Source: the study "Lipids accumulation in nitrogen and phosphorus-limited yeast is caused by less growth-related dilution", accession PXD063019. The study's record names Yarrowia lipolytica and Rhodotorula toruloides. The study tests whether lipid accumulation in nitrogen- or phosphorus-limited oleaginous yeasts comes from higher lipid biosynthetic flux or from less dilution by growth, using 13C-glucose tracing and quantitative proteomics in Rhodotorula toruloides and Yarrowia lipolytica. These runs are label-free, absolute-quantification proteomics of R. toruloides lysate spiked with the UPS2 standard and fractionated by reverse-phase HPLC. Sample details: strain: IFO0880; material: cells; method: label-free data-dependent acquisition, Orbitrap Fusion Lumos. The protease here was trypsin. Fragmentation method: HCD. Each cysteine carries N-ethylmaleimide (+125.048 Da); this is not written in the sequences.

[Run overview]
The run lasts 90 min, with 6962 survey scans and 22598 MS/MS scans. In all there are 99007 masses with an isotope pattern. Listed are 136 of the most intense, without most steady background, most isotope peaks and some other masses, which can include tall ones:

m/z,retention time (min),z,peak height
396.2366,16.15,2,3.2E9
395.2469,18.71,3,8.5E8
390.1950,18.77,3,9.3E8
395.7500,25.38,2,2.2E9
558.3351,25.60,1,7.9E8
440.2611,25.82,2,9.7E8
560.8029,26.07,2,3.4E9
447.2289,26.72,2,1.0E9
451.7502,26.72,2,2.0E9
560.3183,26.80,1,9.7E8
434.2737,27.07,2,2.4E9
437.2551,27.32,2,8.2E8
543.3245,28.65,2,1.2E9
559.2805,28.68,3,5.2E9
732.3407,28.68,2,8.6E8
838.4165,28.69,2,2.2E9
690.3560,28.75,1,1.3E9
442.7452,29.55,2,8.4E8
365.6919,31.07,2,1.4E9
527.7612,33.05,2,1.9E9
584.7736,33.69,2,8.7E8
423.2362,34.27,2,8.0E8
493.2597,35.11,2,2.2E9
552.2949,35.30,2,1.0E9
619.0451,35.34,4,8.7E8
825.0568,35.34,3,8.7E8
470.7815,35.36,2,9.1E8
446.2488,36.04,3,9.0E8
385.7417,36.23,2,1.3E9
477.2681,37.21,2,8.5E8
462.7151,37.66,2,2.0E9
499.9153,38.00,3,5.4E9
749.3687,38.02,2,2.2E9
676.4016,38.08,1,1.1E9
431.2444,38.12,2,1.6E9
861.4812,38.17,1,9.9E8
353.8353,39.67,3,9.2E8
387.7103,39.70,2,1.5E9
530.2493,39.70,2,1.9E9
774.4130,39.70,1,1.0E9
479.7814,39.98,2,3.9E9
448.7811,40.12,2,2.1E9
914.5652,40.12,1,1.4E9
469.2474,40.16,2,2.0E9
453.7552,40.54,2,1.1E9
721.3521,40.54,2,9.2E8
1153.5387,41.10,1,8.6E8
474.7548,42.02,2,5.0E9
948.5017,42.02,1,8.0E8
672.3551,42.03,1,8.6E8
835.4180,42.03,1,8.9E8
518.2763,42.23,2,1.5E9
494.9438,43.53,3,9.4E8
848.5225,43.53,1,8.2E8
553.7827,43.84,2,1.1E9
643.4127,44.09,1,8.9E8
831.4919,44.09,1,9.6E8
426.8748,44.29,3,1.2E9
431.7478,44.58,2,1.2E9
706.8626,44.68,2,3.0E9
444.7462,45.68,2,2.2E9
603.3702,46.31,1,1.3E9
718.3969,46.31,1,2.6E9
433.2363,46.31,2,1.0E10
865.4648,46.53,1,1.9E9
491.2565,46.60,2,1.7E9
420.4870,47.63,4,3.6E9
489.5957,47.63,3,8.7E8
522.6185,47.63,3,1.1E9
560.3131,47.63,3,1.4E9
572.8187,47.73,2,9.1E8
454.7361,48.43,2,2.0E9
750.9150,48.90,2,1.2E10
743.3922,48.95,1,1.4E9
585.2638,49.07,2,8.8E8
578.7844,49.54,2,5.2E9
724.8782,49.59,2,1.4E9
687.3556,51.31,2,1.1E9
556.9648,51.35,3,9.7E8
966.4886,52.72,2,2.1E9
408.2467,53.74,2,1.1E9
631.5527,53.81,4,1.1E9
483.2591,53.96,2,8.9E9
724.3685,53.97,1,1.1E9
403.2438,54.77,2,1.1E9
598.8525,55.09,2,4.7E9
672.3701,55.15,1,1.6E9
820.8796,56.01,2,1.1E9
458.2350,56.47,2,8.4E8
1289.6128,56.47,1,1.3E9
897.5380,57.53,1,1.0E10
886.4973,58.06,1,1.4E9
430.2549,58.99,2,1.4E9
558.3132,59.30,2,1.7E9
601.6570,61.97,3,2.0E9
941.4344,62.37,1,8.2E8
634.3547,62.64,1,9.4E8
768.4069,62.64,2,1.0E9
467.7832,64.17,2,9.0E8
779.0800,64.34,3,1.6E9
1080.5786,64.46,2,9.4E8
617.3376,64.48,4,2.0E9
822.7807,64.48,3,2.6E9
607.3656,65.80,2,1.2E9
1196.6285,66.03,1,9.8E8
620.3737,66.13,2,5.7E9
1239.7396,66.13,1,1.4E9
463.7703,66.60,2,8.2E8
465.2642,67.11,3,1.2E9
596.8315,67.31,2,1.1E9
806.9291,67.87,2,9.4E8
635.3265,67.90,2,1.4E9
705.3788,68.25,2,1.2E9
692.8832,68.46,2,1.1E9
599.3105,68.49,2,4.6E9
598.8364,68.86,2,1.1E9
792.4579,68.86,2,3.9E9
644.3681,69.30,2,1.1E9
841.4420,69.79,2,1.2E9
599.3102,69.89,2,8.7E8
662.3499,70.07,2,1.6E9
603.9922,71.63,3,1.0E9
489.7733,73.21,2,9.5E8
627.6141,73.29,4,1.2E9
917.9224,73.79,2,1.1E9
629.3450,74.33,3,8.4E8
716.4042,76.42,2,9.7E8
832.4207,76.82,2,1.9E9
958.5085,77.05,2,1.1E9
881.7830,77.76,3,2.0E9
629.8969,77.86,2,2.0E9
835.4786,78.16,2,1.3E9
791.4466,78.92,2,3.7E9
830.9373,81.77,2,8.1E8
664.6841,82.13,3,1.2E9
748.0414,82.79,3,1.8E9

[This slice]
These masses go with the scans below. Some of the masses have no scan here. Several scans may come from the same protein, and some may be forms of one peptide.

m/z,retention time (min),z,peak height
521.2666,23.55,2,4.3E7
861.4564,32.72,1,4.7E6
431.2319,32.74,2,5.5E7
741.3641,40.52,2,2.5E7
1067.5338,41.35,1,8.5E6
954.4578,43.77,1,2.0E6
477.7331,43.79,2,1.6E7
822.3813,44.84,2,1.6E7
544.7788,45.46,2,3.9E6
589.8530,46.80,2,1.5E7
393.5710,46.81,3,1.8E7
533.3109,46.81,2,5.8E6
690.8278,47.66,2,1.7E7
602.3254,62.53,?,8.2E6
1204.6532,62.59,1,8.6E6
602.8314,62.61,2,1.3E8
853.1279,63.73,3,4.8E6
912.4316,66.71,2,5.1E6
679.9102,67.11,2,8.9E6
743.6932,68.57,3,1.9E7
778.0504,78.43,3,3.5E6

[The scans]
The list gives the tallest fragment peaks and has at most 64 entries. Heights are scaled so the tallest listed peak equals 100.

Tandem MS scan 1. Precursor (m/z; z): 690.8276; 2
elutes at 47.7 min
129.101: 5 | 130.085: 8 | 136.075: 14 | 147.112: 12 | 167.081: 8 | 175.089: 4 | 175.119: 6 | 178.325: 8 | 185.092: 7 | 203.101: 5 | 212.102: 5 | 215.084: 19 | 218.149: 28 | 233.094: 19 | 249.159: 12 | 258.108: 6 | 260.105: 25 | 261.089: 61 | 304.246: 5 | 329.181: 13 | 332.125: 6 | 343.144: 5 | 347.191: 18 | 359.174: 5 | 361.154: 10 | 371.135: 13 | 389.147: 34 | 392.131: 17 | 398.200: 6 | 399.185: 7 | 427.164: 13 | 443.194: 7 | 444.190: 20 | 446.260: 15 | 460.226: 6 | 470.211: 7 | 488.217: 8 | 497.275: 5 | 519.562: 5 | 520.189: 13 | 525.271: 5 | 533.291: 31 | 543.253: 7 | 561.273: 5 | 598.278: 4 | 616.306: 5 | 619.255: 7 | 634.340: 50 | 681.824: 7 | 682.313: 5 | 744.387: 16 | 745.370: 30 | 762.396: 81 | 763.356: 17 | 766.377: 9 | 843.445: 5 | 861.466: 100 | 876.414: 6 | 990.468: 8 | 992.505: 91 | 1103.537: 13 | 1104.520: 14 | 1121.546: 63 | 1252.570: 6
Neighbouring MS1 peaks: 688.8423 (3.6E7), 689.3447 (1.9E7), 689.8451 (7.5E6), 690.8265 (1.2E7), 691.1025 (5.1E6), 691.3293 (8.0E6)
Likeliest peptide: GAMEMVQTSVEAK, probability 99%
Source protein: Trafficking protein particle complex subunit BET3 (RHTO0S_02e03972g, A0A061AG75)
Identified fragments: 861.466 y8 | 992.505 y9 | 762.396 y7 | 1121.546 y10 | 261.089 int. ME | 634.340 y6 | 389.147 b4 | 533.291 y5 | 745.370 y7-NH3 | 218.149 y2 | 260.105 b3 | 233.094 int. ME-CO | 347.191 y3 | 392.131 int. MEM | 744.387 y7-H2O | 446.260 y4 | 1104.520 y10-NH3 | 1103.537 y10-H2O | 520.189 b5 | 329.181 y3-H2O | 371.135 b4-H2O | 147.112 y1 | 361.154 a4 | 488.217 int. EMVQ | 130.085 y1-NH3 | 681.824 p-H2O++ | 619.255 b6 | 332.125 int. AME | 129.101 y1-H2O | 682.313 p-NH3++ | 843.445 y8-H2O | 561.273 y10++ | 359.174 int. MVQ

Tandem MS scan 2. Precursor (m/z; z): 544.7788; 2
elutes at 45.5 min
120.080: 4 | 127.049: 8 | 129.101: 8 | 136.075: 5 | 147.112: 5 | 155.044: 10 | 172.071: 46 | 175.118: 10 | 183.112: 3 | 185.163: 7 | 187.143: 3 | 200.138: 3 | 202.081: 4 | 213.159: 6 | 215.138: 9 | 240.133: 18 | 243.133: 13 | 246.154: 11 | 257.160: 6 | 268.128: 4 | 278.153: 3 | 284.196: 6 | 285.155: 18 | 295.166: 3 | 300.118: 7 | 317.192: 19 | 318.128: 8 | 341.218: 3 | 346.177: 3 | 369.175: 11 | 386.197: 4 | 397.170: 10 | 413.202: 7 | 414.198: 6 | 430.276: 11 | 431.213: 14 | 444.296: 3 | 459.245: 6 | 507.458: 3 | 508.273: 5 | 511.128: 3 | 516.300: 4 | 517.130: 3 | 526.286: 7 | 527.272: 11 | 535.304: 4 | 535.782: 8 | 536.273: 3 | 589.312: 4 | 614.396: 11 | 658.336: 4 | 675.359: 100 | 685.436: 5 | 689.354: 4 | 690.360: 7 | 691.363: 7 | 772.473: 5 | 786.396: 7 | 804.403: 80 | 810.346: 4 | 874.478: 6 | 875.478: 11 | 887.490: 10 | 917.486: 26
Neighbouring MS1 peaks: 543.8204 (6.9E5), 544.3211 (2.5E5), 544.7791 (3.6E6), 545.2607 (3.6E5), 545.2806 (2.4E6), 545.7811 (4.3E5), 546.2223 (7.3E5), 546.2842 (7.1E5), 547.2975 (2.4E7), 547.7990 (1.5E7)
Likeliest peptide: GNLEMNLAAR, probability 50%; else GNIEMNLAAR, probability 50%
Source protein: RHTO0S15e04302g1_1 (RHTO0S_15e04302g, A0A061BLN7)
Identified fragments for the first candidate: 675.359 y6 | 804.403 y7 | 172.071 b2 | 917.486 y8 | 317.192 y3 | 285.155 b3 | 243.133 int. LE | 430.276 y4 | 246.154 y2 | 397.170 b4-NH3 | 155.044 b2-NH3 | 175.118 y1 | 215.138 int. LE-CO | 786.396 y7-H2O | 459.245 y8++ | 414.198 b4 | 257.160 a3 | 658.336 y6-NH3 | 268.128 b3-NH3 | 536.273 p-NH3++

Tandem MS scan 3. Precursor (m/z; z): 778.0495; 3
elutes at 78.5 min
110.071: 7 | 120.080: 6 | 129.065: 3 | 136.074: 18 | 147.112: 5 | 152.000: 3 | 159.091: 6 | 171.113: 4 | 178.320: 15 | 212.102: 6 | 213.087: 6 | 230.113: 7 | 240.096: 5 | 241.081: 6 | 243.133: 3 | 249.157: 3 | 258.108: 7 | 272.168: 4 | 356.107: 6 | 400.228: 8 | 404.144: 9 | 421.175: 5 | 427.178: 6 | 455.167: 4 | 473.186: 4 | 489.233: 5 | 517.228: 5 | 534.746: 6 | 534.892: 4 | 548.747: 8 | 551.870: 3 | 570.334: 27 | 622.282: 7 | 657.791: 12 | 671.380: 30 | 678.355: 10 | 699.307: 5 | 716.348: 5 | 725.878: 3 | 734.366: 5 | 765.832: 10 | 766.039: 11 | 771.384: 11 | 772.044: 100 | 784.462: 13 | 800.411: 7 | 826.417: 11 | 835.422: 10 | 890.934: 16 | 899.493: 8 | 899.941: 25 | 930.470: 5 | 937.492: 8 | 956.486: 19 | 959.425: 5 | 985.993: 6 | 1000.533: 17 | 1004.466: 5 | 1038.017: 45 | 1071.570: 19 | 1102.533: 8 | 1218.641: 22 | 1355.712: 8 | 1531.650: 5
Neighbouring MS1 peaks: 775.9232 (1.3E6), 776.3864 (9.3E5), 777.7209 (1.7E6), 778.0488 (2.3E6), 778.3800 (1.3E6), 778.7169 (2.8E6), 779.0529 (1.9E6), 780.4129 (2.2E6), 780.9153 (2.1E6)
Likeliest peptide: QEYLEQWHFATDLTGIQPR, probability 99%
Source protein: Nucleotide-diphospho-sugar transferase domain-containing protein (AAT19DRAFT_10902, A0A2S9ZYA6)
Identified fragments: 772.044 p-H2O+++ | 1038.017 y17++ | 671.380 y6 | 570.334 y5 | 899.941 y15++ | 1218.641 y11 | 956.486 y16++ | 1071.570 y10 | 136.074 imm(Y) | 1000.533 y9 | 890.934 y15-H2O++ | 784.462 y7 | 657.791 b10-H2O++ | 826.417 y14-H2O++ | 771.384 y13++ | 678.355 y12++ | 765.832 b12-H2O++ | 835.422 y14++ | 404.144 b3-NH3 | 1102.533 y18++ | 899.493 y8 | 548.747 b8-H2O++ | 400.228 y3 | 1355.712 y12 | 258.108 b2 | 230.113 a2 | 110.071 imm(H) | 622.282 b9-H2O++ | 120.080 imm(F) | 241.081 b2-NH3 | 159.091 imm(W) | 240.096 b2-H2O | 959.425 b7-H2O | 1531.650 b12-NH3 | 517.228 b4-NH3 | 421.175 b3 | 272.168 y2 | 171.113 int. GI | 243.133 int. LE

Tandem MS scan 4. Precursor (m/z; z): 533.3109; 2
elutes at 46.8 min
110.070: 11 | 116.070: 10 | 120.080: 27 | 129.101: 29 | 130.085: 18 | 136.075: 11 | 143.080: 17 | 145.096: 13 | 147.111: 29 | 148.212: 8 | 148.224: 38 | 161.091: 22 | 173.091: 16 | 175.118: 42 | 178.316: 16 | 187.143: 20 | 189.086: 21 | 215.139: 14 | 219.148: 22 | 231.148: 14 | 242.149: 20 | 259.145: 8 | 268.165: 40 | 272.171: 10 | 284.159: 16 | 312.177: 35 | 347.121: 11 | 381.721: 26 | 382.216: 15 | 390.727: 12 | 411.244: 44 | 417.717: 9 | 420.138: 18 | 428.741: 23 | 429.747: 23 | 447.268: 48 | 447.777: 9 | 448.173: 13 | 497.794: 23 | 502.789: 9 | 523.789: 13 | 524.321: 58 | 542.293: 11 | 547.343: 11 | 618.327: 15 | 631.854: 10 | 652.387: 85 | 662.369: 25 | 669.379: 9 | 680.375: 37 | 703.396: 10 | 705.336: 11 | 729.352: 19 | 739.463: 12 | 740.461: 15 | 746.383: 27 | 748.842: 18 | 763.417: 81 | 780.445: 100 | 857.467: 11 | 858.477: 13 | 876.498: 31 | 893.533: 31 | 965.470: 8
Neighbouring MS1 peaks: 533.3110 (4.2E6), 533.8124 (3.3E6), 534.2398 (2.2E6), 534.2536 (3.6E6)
Likeliest peptide: ATIQQIVHR, probability 99%
Source protein: Rho GTPase activation protein domain containing protein (Rt10032_c07g3085, A0A511KFB5)
Identified fragments: 780.445 y6 | 652.387 y5 | 763.417 y6-NH3 | 447.268 y7++ | 411.244 y3 | 175.118 y1 | 268.165 b3-H2O | 312.177 y2 | 893.533 y7 | 876.498 y7-NH3 | 497.794 y8++ | 242.149 int. IQ | 187.143 int. TI-CO | 173.091 b2 | 382.216 y6-NH3++ | 215.139 int. TI | 145.096 a2 | 390.727 y6++ | 110.070 imm(H) | 542.293 b5

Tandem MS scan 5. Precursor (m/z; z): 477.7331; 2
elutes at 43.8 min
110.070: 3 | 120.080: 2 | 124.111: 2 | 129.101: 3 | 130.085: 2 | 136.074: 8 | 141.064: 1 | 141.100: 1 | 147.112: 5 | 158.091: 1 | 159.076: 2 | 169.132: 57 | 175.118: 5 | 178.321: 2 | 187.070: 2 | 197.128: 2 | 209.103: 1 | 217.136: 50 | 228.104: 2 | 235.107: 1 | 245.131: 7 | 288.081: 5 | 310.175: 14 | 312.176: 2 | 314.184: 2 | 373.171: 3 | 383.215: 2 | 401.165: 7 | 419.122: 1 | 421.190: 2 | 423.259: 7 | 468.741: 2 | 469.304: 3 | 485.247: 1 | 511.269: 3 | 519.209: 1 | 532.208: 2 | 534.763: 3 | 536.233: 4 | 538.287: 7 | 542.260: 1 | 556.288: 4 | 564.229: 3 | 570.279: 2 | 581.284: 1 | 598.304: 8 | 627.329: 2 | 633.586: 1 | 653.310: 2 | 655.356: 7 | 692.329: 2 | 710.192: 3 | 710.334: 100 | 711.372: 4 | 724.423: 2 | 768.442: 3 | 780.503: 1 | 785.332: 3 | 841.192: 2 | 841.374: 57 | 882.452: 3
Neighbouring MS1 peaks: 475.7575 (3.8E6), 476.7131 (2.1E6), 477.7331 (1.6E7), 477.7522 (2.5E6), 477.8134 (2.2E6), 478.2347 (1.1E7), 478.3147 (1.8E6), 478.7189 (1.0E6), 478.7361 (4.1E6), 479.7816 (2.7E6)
Likeliest peptide: LMGDDLYK, probability 99%
Source protein: Trafficking protein particle complex subunit BET3 (RHTO0S_02e03972g, A0A061AG75)
Identified fragments: 710.334 y6 | 841.374 y7 | 217.136 a2 | 310.175 y2 | 136.074 imm(Y) | 423.259 y3 | 538.287 y4 | 245.131 b2 | 401.165 int. GDDL | 288.081 int. GDD | 147.112 y1 | 129.101 y1-H2O | 421.190 y7++ | 653.310 y5 | 130.085 y1-NH3 | 532.208 b5 | 692.329 y6-H2O | 419.122 int. MGDD
Probably co-isolated: LYHAAVLADAGNISQAHR [z=4] - 175.118 y1 | 312.176 y2 | 383.215 y3 | 485.247 b4 | 511.269 y4 | 556.288 b5 | 598.304 y5 | 655.356 b6 | 768.442 b7 | 882.452 y8

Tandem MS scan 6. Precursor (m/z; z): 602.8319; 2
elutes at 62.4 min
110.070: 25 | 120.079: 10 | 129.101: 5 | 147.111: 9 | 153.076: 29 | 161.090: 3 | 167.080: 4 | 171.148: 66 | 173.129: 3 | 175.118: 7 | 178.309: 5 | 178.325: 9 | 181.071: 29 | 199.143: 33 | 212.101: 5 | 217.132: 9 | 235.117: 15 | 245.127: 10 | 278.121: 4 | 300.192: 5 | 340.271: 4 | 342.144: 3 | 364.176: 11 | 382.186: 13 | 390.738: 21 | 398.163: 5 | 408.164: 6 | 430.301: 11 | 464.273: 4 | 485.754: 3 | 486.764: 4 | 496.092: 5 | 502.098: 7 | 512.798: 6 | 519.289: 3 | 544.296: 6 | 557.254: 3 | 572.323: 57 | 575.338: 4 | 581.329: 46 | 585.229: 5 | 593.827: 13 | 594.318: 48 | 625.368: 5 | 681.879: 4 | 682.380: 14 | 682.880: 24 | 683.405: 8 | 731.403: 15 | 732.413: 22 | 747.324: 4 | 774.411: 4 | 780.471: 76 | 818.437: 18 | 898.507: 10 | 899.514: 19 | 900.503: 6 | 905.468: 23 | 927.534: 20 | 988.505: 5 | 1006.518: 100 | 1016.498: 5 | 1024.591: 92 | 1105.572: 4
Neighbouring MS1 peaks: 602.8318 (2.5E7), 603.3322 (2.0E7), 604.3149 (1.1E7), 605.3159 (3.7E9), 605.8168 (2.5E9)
Likeliest peptide: VVTSSWDGLIK, probability 98%
Source protein: Pre-mRNA-processing factor 17 (FGENESH: predicted gene_10.216, A0A0K3CKP2)
Identified fragments: 1006.518 y9 | 171.148 a2 | 594.318 p-NH3++ | 199.143 b2 | 905.468 y8 | 818.437 y7 | 731.403 y6 | 593.827 p-H2O++ | 430.301 y4 | 147.111 y1 | 544.296 y10-H2O++ | 129.101 y1-H2O | 988.505 y9-H2O | 300.192 b3 | 1105.572 y10

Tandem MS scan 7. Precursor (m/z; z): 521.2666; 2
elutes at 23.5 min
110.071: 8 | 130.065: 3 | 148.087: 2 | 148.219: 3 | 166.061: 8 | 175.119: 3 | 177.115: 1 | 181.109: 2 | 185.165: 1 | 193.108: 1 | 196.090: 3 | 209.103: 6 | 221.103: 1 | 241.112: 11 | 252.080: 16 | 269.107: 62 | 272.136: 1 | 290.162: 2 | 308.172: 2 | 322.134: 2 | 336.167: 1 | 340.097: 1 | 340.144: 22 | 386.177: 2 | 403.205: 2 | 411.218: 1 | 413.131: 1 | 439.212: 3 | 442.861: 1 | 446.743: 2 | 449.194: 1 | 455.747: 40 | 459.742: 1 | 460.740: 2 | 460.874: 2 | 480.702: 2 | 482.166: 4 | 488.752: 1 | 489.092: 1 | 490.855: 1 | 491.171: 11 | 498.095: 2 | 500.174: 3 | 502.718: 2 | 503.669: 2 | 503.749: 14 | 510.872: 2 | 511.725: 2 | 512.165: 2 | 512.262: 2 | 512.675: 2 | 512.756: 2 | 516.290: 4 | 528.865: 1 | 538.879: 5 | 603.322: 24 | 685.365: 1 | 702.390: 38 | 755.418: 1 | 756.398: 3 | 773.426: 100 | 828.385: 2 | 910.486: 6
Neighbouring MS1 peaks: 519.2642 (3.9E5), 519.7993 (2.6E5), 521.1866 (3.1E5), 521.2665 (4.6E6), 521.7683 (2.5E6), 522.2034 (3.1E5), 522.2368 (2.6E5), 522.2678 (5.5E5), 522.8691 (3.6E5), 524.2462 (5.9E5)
Likeliest peptide: MHAVSLNNR, probability 99%
Source protein: GroES (Chaperonin 10)-like protein (AAT19DRAFT_16517, A0A2T0A3L9)
Identified fragments: 773.426 y7 | 269.107 b2 | 455.747 y8++ | 702.390 y6 | 603.322 y5 | 340.144 b3 | 241.112 a2 | 110.071 imm(H) | 910.486 y8 | 209.103 int. HA | 516.290 y4 | 175.119 y1 | 439.212 b4 | 756.398 y7-NH3 | 322.134 b3-H2O | 403.205 y3 | 446.743 y8-H2O++ | 512.262 p-H2O++ | 386.177 y3-NH3 | 512.756 p-NH3++ | 181.109 int. HA-CO | 308.172 int. HAV | 411.218 a4 | 755.418 y7-H2O | 685.365 y6-NH3 | 272.136 y2-NH3

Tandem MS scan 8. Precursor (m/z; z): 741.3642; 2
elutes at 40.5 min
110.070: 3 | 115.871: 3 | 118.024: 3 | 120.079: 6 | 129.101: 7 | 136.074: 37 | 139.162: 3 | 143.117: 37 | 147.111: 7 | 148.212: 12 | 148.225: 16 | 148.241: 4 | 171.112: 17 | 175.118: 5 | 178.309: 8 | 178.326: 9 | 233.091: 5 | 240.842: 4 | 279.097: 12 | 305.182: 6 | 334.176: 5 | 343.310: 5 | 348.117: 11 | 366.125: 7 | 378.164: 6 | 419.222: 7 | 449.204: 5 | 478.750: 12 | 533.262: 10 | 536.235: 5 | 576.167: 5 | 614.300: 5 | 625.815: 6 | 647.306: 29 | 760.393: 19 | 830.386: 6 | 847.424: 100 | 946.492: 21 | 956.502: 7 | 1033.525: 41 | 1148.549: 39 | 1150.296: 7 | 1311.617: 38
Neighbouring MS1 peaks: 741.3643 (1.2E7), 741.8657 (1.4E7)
Likeliest peptide: AVYDSVSLNNNSAK, probability 99%
Source protein: Ribosome assembly protein 1 (AAT19DRAFT_8556, A0A2T0AHK1)
Identified fragments: 847.424 y8 | 1033.525 y10 | 1148.549 y11 | 1311.617 y12 | 143.117 a2 | 136.074 imm(Y) | 647.306 y6 | 946.492 y9 | 760.393 y7 | 171.112 b2 | 279.097 int. YD | 533.262 y5 | 147.111 y1 | 419.222 y4 | 129.101 y1-H2O | 305.182 y3 | 378.164 int. VYD | 830.386 y8-NH3 | 536.235 b5 | 449.204 b4 | 334.176 b3

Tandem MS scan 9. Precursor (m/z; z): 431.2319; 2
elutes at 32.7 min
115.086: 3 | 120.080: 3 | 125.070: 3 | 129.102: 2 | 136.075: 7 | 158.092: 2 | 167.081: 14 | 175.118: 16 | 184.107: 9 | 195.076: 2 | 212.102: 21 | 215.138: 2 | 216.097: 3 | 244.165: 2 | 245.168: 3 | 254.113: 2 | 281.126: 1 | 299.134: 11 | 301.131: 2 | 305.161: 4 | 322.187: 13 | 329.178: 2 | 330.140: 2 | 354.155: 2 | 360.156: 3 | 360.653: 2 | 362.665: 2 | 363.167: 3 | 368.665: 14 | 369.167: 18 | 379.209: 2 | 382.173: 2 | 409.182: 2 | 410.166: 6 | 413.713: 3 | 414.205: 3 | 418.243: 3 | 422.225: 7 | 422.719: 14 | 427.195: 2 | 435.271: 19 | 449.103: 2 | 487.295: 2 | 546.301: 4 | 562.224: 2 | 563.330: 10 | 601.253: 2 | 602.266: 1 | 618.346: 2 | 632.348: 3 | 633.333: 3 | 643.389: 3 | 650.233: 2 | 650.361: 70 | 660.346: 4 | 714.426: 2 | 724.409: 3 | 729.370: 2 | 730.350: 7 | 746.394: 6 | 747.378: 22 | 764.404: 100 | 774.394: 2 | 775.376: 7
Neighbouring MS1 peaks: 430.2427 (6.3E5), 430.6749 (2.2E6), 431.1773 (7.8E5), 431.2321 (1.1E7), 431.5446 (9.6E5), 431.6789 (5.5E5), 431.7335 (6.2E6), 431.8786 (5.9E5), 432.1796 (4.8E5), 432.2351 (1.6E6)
Likeliest peptide: PNSQLFR, probability 99%
Source protein: FAD/NAD(P)-binding domain-containing protein (AAT19DRAFT_10017, A0A2T0A1M3)
Identified fragments: 764.404 y6 | 650.361 y5 | 747.378 y6-NH3 | 212.102 b2 | 435.271 y3 | 175.118 y1 | 422.719 p-NH3++ | 322.187 y2 | 299.134 b3 | 563.330 y4 | 184.107 a2 | 422.225 p-H2O++ | 746.394 y6-H2O | 410.166 b4-NH3 | 305.161 y2-NH3 | 546.301 y4-NH3 | 633.333 y5-NH3 | 120.080 imm(F) | 216.097 int. SQ | 632.348 y5-H2O | 418.243 y3-NH3 | 195.076 b2-NH3 | 427.195 b4 | 158.092 y1-NH3 | 330.140 int. NSQ | 409.182 b4-H2O | 281.126 b3-H2O

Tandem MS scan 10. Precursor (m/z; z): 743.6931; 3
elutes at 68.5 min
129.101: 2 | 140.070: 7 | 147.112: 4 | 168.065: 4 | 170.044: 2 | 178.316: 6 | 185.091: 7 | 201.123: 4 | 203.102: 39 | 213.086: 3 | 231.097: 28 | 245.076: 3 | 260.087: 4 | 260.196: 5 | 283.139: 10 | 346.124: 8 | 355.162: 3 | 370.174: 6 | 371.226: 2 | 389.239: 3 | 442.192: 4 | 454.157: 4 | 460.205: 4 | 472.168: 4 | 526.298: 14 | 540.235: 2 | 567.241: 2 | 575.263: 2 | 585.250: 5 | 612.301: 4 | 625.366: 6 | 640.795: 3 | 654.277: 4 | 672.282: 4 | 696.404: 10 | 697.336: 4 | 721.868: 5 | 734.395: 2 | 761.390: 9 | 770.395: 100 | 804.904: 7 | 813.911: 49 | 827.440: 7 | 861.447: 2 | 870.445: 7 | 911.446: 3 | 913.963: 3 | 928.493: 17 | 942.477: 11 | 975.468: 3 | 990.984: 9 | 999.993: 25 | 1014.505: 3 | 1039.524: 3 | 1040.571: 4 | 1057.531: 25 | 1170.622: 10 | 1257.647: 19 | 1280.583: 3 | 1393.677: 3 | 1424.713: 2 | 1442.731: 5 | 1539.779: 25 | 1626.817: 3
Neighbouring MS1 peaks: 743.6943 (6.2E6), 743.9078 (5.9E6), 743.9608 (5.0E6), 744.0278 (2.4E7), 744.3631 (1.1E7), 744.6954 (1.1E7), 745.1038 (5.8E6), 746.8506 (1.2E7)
Likeliest peptide: TEDGSLSPGQSLETMAVHELK, probability 99%
Source protein: Large ribosomal subunit protein mL46 (Rt10032_c24g6702, A0A511KRX3)
Identified fragments: 770.395 y14++ | 813.911 y15++ | 203.102 a2 | 231.097 b2 | 1539.779 y14 | 999.993 y19++ | 1057.531 y9 | 1257.647 y11 | 928.493 y8 | 526.298 y4 | 942.477 y18++ | 696.404 y6 | 1170.622 y10 | 283.139 int. PGQ | 990.984 y19-H2O++ | 761.390 y14-H2O++ | 346.124 b3 | 185.091 int. SP | 827.440 y7 | 804.904 y15-H2O++ | 870.445 y16++ | 370.174 int. SPGQ | 625.366 y5 | 1442.731 y13 | 260.196 y2 | 721.868 y13++ | 585.250 b6-H2O | 612.301 int. PGQSLE | 260.087 int. DGS | 672.282 b7-H2O | 147.112 y1 | 201.123 int. SL | 472.168 b5-H2O | 1626.817 y15 | 213.086 b2-H2O | 913.963 y17++ | 1039.524 y9-H2O | 245.076 int. ED | 389.239 y3 | 1424.713 y13-H2O | 129.101 y1-H2O | 861.447 y16-H2O++ | 371.226 y3-H2O

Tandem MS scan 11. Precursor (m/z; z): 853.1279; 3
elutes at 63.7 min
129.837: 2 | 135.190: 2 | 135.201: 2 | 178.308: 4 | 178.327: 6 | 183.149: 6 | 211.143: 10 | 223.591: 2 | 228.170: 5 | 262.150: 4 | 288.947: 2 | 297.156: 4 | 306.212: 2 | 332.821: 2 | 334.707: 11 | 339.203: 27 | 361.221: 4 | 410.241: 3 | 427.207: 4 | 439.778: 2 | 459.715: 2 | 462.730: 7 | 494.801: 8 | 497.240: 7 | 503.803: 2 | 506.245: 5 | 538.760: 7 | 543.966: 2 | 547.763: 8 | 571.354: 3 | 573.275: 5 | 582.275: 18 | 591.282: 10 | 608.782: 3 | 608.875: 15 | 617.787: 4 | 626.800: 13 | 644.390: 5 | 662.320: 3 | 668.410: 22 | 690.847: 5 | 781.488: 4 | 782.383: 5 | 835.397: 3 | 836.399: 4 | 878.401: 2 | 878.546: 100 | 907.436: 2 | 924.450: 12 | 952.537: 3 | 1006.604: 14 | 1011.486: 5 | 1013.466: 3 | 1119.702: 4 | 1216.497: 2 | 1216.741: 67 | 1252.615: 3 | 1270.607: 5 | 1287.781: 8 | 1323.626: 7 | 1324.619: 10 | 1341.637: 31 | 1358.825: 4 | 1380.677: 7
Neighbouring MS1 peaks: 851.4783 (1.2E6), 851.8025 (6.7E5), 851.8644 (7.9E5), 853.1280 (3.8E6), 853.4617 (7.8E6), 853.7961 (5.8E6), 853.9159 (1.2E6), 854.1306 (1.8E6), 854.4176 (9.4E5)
Likeliest peptide: QSLHSASAAASTSAAPLQPLPPIVSR, probability 99%
Source protein: Kinetochore protein SPC25 (RHTO0S_10e03708g, A0A061B644)
Identified fragments: 878.546 y8 | 1216.741 y11 | 1341.637 b15 | 339.203 int. PLQ | 668.410 y6 | 608.875 y11++ | 1006.604 y9 | 626.800 b14-H2O++ | 924.450 b10 | 334.707 y6++ | 211.143 int. PL | 1324.619 b15-NH3 | 591.282 b13-H2O++ | 1287.781 y12 | 494.801 y9-H2O++ | 547.763 b12-H2O++ | 462.730 b10++ | 1323.626 b15-H2O | 497.240 b11-H2O++ | 183.149 int. PL-CO | 782.383 b8 | 506.245 b11++ | 644.390 y12++ | 1011.486 b11 | 1270.607 b14 | 361.221 y3 | 1358.825 y13 | 262.150 y2 | 427.207 b9++ | 836.399 b9-NH3 | 781.488 y7 | 1119.702 y10 | 410.241 int. APLQ | 1252.615 b14-H2O | 662.320 b15-H2O++ | 835.397 b9-H2O | 571.354 y5 | 907.436 b10-NH3 | 439.778 y8++ | 503.803 y9++

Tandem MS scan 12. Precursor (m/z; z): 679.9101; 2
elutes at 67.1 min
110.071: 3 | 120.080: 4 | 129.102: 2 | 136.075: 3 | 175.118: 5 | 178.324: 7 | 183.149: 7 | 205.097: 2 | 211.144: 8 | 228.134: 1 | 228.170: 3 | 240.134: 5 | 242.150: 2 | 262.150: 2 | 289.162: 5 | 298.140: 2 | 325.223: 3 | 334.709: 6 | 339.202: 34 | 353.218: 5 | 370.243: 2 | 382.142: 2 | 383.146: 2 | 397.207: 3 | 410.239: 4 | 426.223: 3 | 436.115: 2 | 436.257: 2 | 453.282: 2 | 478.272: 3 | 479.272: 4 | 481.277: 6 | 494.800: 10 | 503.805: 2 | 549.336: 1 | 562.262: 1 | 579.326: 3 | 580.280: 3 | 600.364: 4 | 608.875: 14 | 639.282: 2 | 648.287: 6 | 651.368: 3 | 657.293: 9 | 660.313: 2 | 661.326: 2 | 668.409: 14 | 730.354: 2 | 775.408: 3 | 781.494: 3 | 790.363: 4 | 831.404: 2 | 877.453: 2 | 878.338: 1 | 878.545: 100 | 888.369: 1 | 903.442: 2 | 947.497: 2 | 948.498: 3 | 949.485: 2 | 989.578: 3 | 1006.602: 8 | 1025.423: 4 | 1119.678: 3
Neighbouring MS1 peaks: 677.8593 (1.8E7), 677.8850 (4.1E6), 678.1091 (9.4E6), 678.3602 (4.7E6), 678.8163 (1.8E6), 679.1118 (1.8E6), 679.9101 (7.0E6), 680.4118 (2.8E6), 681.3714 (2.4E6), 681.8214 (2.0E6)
Relative to scan 11, the neutral mass is about 1198.56 Da lighter. Recurring here: scan 11's y6, y6++, y7, y8, y9, y9++, y10 and y11++.
Likeliest peptide: AAPLQPLPPIVSR, probability 99%
Source protein: Kinetochore protein SPC25 (RHTO0S_10e03708g, A0A061B644)
Identified fragments: 878.545 y8 | 339.202 int. PLQ | 668.409 y6 | 608.875 y11++ | 494.800 y9-H2O++ | 211.144 int. PL | 1006.602 y9 | 183.149 int. PL-CO | 481.277 b5 | 334.709 y6++ | 240.134 b3 | 175.118 y1 | 353.218 b4 | 600.364 y11-NH3++ | 410.239 int. APLQ | 989.578 y9-NH3 | 325.223 a4 | 781.494 y7 | 1119.678 y10 | 503.805 y9++ | 453.282 a5 | 436.257 int. PLQP | 242.150 int. LQ | 262.150 y2 | 549.336 int. PLQPL

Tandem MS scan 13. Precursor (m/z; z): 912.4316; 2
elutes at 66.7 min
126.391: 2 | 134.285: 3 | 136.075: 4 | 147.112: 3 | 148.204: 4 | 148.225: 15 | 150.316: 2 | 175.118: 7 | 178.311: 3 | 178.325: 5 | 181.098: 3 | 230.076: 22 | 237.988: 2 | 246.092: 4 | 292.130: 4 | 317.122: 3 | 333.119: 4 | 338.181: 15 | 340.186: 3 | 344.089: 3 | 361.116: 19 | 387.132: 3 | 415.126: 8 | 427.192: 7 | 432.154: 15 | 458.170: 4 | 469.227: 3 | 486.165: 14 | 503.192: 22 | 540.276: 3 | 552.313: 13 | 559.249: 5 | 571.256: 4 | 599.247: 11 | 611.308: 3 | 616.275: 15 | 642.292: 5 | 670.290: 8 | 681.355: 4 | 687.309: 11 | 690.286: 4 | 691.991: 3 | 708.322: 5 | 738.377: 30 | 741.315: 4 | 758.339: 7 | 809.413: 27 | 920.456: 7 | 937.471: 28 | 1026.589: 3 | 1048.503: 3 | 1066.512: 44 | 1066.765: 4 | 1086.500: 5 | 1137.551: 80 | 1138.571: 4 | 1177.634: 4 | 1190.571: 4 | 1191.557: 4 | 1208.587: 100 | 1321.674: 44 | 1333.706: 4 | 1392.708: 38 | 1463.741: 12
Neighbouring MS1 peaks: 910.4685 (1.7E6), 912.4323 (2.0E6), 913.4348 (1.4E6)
Likeliest peptide: DNMAALAAEQAGETIYR, probability 98%
Source protein: FGENESH: predicted gene_11.262 protein (FGENESH: predicted gene_11.262, A0A0K3CN61)
Identified fragments: 1208.587 y11 | 1137.551 y10 | 1321.674 y12 | 1066.512 y9 | 1392.708 y13 | 738.377 y6 | 937.471 y8 | 809.413 y7 | 503.192 b5 | 230.076 b2 | 361.116 b3 | 616.275 b6 | 338.181 y2 | 432.154 b4 | 486.165 b5-NH3 | 552.313 y4 | 1463.741 y14 | 599.247 b6-NH3 | 687.309 b7 | 415.126 b4-NH3 | 670.290 b7-NH3 | 175.118 y1 | 333.119 a3 | 1190.571 y11-H2O | 1191.557 y11-NH3 | 246.092 int. NM | 681.355 y5 | 741.315 b8-NH3 | 136.075 imm(Y) | 1048.503 y9-H2O | 344.089 b3-NH3

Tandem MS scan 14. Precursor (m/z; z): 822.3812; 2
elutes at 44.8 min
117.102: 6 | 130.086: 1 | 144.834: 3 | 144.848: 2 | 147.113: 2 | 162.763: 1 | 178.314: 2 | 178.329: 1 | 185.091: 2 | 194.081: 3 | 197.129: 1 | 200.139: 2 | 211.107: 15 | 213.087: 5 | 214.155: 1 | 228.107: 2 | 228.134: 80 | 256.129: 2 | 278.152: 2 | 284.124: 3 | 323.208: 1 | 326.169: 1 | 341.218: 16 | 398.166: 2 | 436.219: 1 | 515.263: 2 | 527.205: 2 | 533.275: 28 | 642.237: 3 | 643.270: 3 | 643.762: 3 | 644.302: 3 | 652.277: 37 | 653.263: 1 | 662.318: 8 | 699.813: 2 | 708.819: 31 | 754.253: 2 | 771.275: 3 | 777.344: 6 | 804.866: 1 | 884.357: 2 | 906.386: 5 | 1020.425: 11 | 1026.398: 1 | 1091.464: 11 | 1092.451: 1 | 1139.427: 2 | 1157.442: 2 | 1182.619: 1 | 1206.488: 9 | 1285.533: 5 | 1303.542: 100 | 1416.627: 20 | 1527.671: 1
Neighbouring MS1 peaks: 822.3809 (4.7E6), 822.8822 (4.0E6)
Likeliest peptide: VQLPDANEDEPGTMK, probability 99%
Source protein: FAD/NAD(P)-binding domain-containing protein (AAT19DRAFT_10017, A0A2T0A1M3)
Identified fragments: 1303.542 y12 | 228.134 b2 | 652.277 y12++ | 708.819 y13++ | 533.275 y5 | 1416.627 y13 | 341.218 b3 | 211.107 b2-NH3 | 1020.425 y9 | 1091.464 y10 | 1206.488 y11 | 662.318 y6 | 777.344 y7 | 906.386 y8 | 1285.533 y12-H2O | 213.087 int. PD | 644.302 y6-H2O | 642.237 int. PDANED | 643.270 y12-H2O++ | 284.124 int. PDA | 643.762 y12-NH3++ | 278.152 y2 | 398.166 int. PDAN | 200.139 a2 | 699.813 y13-H2O++ | 515.263 y5-H2O | 527.205 int. PDANE | 147.113 y1 | 256.129 int. PGT | 185.091 int. PD-CO | 326.169 int. LPD | 323.208 b3-H2O | 1527.671 y14-NH3 | 436.219 y4 | 130.086 y1-NH3

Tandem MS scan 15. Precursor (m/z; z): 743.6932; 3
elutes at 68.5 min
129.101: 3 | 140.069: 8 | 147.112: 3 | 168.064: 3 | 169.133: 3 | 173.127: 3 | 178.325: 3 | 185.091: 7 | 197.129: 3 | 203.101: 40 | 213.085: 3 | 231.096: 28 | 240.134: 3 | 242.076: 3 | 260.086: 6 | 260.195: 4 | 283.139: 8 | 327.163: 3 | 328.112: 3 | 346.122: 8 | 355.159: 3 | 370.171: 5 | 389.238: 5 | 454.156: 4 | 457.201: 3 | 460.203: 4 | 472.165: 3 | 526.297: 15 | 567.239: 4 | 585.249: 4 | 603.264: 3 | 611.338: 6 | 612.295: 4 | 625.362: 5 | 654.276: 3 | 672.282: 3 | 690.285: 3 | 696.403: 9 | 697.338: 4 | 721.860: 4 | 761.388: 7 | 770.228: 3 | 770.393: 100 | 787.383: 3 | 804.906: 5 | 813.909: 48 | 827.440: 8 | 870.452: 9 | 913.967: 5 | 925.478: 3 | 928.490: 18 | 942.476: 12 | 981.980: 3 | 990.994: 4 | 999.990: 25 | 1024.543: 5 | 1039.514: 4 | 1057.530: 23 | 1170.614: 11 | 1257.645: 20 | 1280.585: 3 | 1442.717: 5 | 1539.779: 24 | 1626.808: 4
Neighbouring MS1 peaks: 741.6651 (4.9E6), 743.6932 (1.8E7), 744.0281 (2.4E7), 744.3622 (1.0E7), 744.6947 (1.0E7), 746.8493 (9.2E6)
The same precursor as scan 10 and at about the same time. Recurring here: scan 10's y14, y14++, y15, y15++, y16++, y17++, y18++ and y19++.
Likeliest peptide: TEDGSLSPGQSLETMAVHELK, probability 99%
Source protein: Large ribosomal subunit protein mL46 (Rt10032_c24g6702, A0A511KRX3)
Identified fragments: 770.393 y14++ | 813.909 y15++ | 203.101 a2 | 231.096 b2 | 999.990 y19++ | 1539.779 y14 | 1057.530 y9 | 1257.645 y11 | 928.490 y8 | 526.297 y4 | 942.476 y18++ | 1170.614 y10 | 696.403 y6 | 870.452 y16++ | 346.122 b3 | 283.139 int. PGQ | 827.440 y7 | 761.388 y14-H2O++ | 185.091 int. SP | 260.086 int. DGS | 1442.717 y13 | 625.362 y5 | 370.171 int. SPGQ | 389.238 y3 | 804.906 y15-H2O++ | 913.967 y17++ | 260.195 y2 | 585.249 b6-H2O | 990.994 y19-H2O++ | 721.860 y13++ | 1039.514 y9-H2O | 612.295 int. PGQSLE | 1626.808 y15 | 147.112 y1 | 213.085 b2-H2O | 472.165 b5-H2O | 242.076 int. DGS-H2O | 603.264 b6 | 672.282 b7-H2O | 328.112 b3-H2O | 129.101 y1-H2O | 690.285 b7

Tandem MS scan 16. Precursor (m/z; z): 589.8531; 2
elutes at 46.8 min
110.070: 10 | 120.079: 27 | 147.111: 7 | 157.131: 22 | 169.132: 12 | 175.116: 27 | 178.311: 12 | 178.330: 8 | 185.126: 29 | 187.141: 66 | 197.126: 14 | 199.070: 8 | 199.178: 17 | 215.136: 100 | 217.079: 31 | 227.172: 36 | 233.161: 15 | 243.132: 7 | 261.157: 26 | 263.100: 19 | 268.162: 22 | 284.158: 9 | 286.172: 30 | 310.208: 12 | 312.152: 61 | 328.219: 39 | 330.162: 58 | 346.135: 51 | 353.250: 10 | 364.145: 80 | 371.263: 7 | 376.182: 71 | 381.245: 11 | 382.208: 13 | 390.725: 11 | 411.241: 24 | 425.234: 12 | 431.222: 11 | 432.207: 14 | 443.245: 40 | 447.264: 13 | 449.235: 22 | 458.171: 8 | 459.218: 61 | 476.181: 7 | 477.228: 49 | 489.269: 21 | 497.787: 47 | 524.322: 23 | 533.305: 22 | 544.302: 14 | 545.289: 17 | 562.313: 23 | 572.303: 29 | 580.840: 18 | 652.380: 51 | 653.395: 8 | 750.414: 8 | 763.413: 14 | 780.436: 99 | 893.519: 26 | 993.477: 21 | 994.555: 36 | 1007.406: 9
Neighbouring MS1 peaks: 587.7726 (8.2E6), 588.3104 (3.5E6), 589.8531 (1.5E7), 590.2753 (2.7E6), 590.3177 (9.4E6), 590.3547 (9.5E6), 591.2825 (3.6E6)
Relative to scan 4, the neutral mass is about 113.08 Da heavier. The two peak together, so the shorter may have broken off the longer in the ion source. Recurring here: that scan's y1, y3, y5, y6, y6++, y7, y7++ and y8++. Moved by the same mass: scan 4's b2 to 286.172 (b3 here).
Likeliest peptide: LATIQQIVHR, probability 99%
Source protein: Rho GTPase activation protein domain containing protein (Rt10032_c07g3085, A0A511KFB5)
Identified fragments: 780.436 y6 | 652.380 y5 | 497.787 y8++ | 286.172 b3 | 185.126 b2 | 175.116 y1 | 893.519 y7 | 411.241 y3 | 524.322 y4 | 533.305 y9++ | 268.162 b3-H2O | 157.131 a2 | 489.269 y8-NH3++ | 580.840 p-H2O++ | 763.413 y6-NH3 | 447.264 y7++ | 382.208 y6-NH3++ | 381.245 b4-H2O | 390.725 y6++ | 110.070 imm(H)

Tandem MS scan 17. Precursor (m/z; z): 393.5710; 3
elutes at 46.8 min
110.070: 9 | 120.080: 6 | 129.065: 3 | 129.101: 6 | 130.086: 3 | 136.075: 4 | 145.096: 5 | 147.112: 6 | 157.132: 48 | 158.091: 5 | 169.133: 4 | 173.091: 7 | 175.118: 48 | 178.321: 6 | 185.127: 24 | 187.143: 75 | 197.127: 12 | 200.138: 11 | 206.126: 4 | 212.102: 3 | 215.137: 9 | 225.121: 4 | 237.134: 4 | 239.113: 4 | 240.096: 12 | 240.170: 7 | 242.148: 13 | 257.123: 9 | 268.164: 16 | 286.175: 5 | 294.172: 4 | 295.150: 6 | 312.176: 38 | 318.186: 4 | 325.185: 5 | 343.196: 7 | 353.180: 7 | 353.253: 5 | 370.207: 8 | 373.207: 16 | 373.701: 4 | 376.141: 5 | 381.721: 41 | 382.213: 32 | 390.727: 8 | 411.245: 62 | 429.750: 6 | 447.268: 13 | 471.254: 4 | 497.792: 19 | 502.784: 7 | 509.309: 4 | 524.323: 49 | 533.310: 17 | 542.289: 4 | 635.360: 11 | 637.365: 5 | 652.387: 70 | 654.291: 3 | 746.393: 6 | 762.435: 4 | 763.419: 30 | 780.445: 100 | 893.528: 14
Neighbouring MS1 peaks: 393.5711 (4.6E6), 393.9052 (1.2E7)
The same neutral mass as scan 16, at another charge and at about the same time. The peaks in common include that scan's y4, y5, y6, y6++, y7, y7++, y8++ and y9++.
Likeliest peptide: LATIQQIVHR, probability 99%
Source protein: Rho GTPase activation protein domain containing protein (Rt10032_c07g3085, A0A511KFB5)
Identified fragments: 780.445 y6 | 187.143 int. TI-CO | 652.387 y5 | 411.245 y3 | 524.323 y4 | 175.118 y1 | 157.132 a2 | 312.176 y2 | 382.213 y6-NH3++ | 763.419 y6-NH3 | 185.127 b2 | 497.792 y8++ | 533.310 y9++ | 268.164 b3-H2O | 893.528 y7 | 242.148 int. IQ | 447.268 y7++ | 197.127 int. TI-H2O | 635.360 y5-NH3 | 257.123 int. QQ | 215.137 int. TI | 110.070 imm(H) | 390.727 y6++ | 370.207 int. IQQ | 343.196 int. TIQ | 173.091 int. AT | 295.150 y2-NH3 | 637.365 b6-H2O | 286.175 b3 | 158.091 y1-NH3 | 145.096 int. AT-CO | 325.185 int. TIQ-H2O | 471.254 int. TIQQ | 509.309 b5-H2O | 318.186 y5-NH3++ | 237.134 int. VH | 206.126 y3++

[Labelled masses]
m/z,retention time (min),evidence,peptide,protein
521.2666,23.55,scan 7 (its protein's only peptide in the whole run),MHAVSLNNR,GroES (Chaperonin 10)-like protein (A0A2T0A3L9) (rests on one peptide)
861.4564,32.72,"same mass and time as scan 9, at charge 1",PNSQLFR,FAD/NAD(P)-binding domain-containing protein (A0A2T0A1M3)
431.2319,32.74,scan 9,PNSQLFR,FAD/NAD(P)-binding domain-containing protein (A0A2T0A1M3)
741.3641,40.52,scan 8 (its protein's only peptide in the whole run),AVYDSVSLNNNSAK,Ribosome assembly protein 1 (A0A2T0AHK1) (rests on one peptide)
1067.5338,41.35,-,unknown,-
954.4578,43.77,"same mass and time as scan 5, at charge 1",LMGDDLYK,Trafficking protein particle complex subunit BET3 (A0A061AG75)
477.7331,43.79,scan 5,LMGDDLYK,Trafficking protein particle complex subunit BET3 (A0A061AG75)
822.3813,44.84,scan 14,VQLPDANEDEPGTMK,FAD/NAD(P)-binding domain-containing protein (A0A2T0A1M3)
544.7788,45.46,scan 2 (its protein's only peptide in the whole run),GNLEMNLAAR (I or L uncertain),RHTO0S15e04302g1_1 (A0A061BLN7) (rests on one peptide)
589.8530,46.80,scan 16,LATIQQIVHR,Rho GTPase activation protein domain containing protein (A0A511KFB5)
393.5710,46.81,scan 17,LATIQQIVHR,Rho GTPase activation protein domain containing protein (A0A511KFB5)
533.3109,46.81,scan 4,ATIQQIVHR,Rho GTPase activation protein domain containing protein (A0A511KFB5)
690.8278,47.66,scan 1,GAMEMVQTSVEAK,Trafficking protein particle complex subunit BET3 (A0A061AG75)
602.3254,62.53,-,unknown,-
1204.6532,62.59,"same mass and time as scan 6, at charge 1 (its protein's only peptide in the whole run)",VVTSSWDGLIK,Pre-mRNA-processing factor 17 (A0A0K3CKP2) (rests on one peptide)
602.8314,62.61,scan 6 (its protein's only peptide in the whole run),VVTSSWDGLIK,Pre-mRNA-processing factor 17 (A0A0K3CKP2) (rests on one peptide)
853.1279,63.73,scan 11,QSLHSASAAASTSAAPLQPLPPIVSR,Kinetochore protein SPC25 (A0A061B644)
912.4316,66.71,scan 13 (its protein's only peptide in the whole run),DNMAALAAEQAGETIYR,FGENESH: predicted gene_11.262 protein (A0A0K3CN61) (rests on one peptide)
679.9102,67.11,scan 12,AAPLQPLPPIVSR,Kinetochore protein SPC25 (A0A061B644)
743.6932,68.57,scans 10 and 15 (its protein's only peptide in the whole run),TEDGSLSPGQSLETMAVHELK,Large ribosomal subunit protein mL46 (A0A511KRX3) (rests on one peptide)
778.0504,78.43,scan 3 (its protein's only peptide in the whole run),QEYLEQWHFATDLTGIQPR,Nucleotide-diphospho-sugar transferase domain-containing protein (A0A2S9ZYA6) (rests on one peptide)

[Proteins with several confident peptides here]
- Scans 1 and 5: 2 peptides of Trafficking protein particle complex subunit BET3 (RHTO0S_02e03972g, A0A061AG75). These scans cover residues 15-22 and 157-169 of its 200 residues.
- Scans 4, 16 and 17: 2 peptides of Rho GTPase activation protein domain containing protein (Rt10032_c07g3085, A0A511KFB5). These scans cover residues 456-465 of its 795 residues.
- Scans 9 and 14: 2 peptides of FAD/NAD(P)-binding domain-containing protein (AAT19DRAFT_10017, A0A2T0A1M3). These scans cover residues 271-285 and 308-314 of its 469 residues.
- Scans 11 and 12: 2 peptides of Kinetochore protein SPC25 (RHTO0S_10e03708g, A0A061B644). These scans cover residues 43-68 of its 329 residues.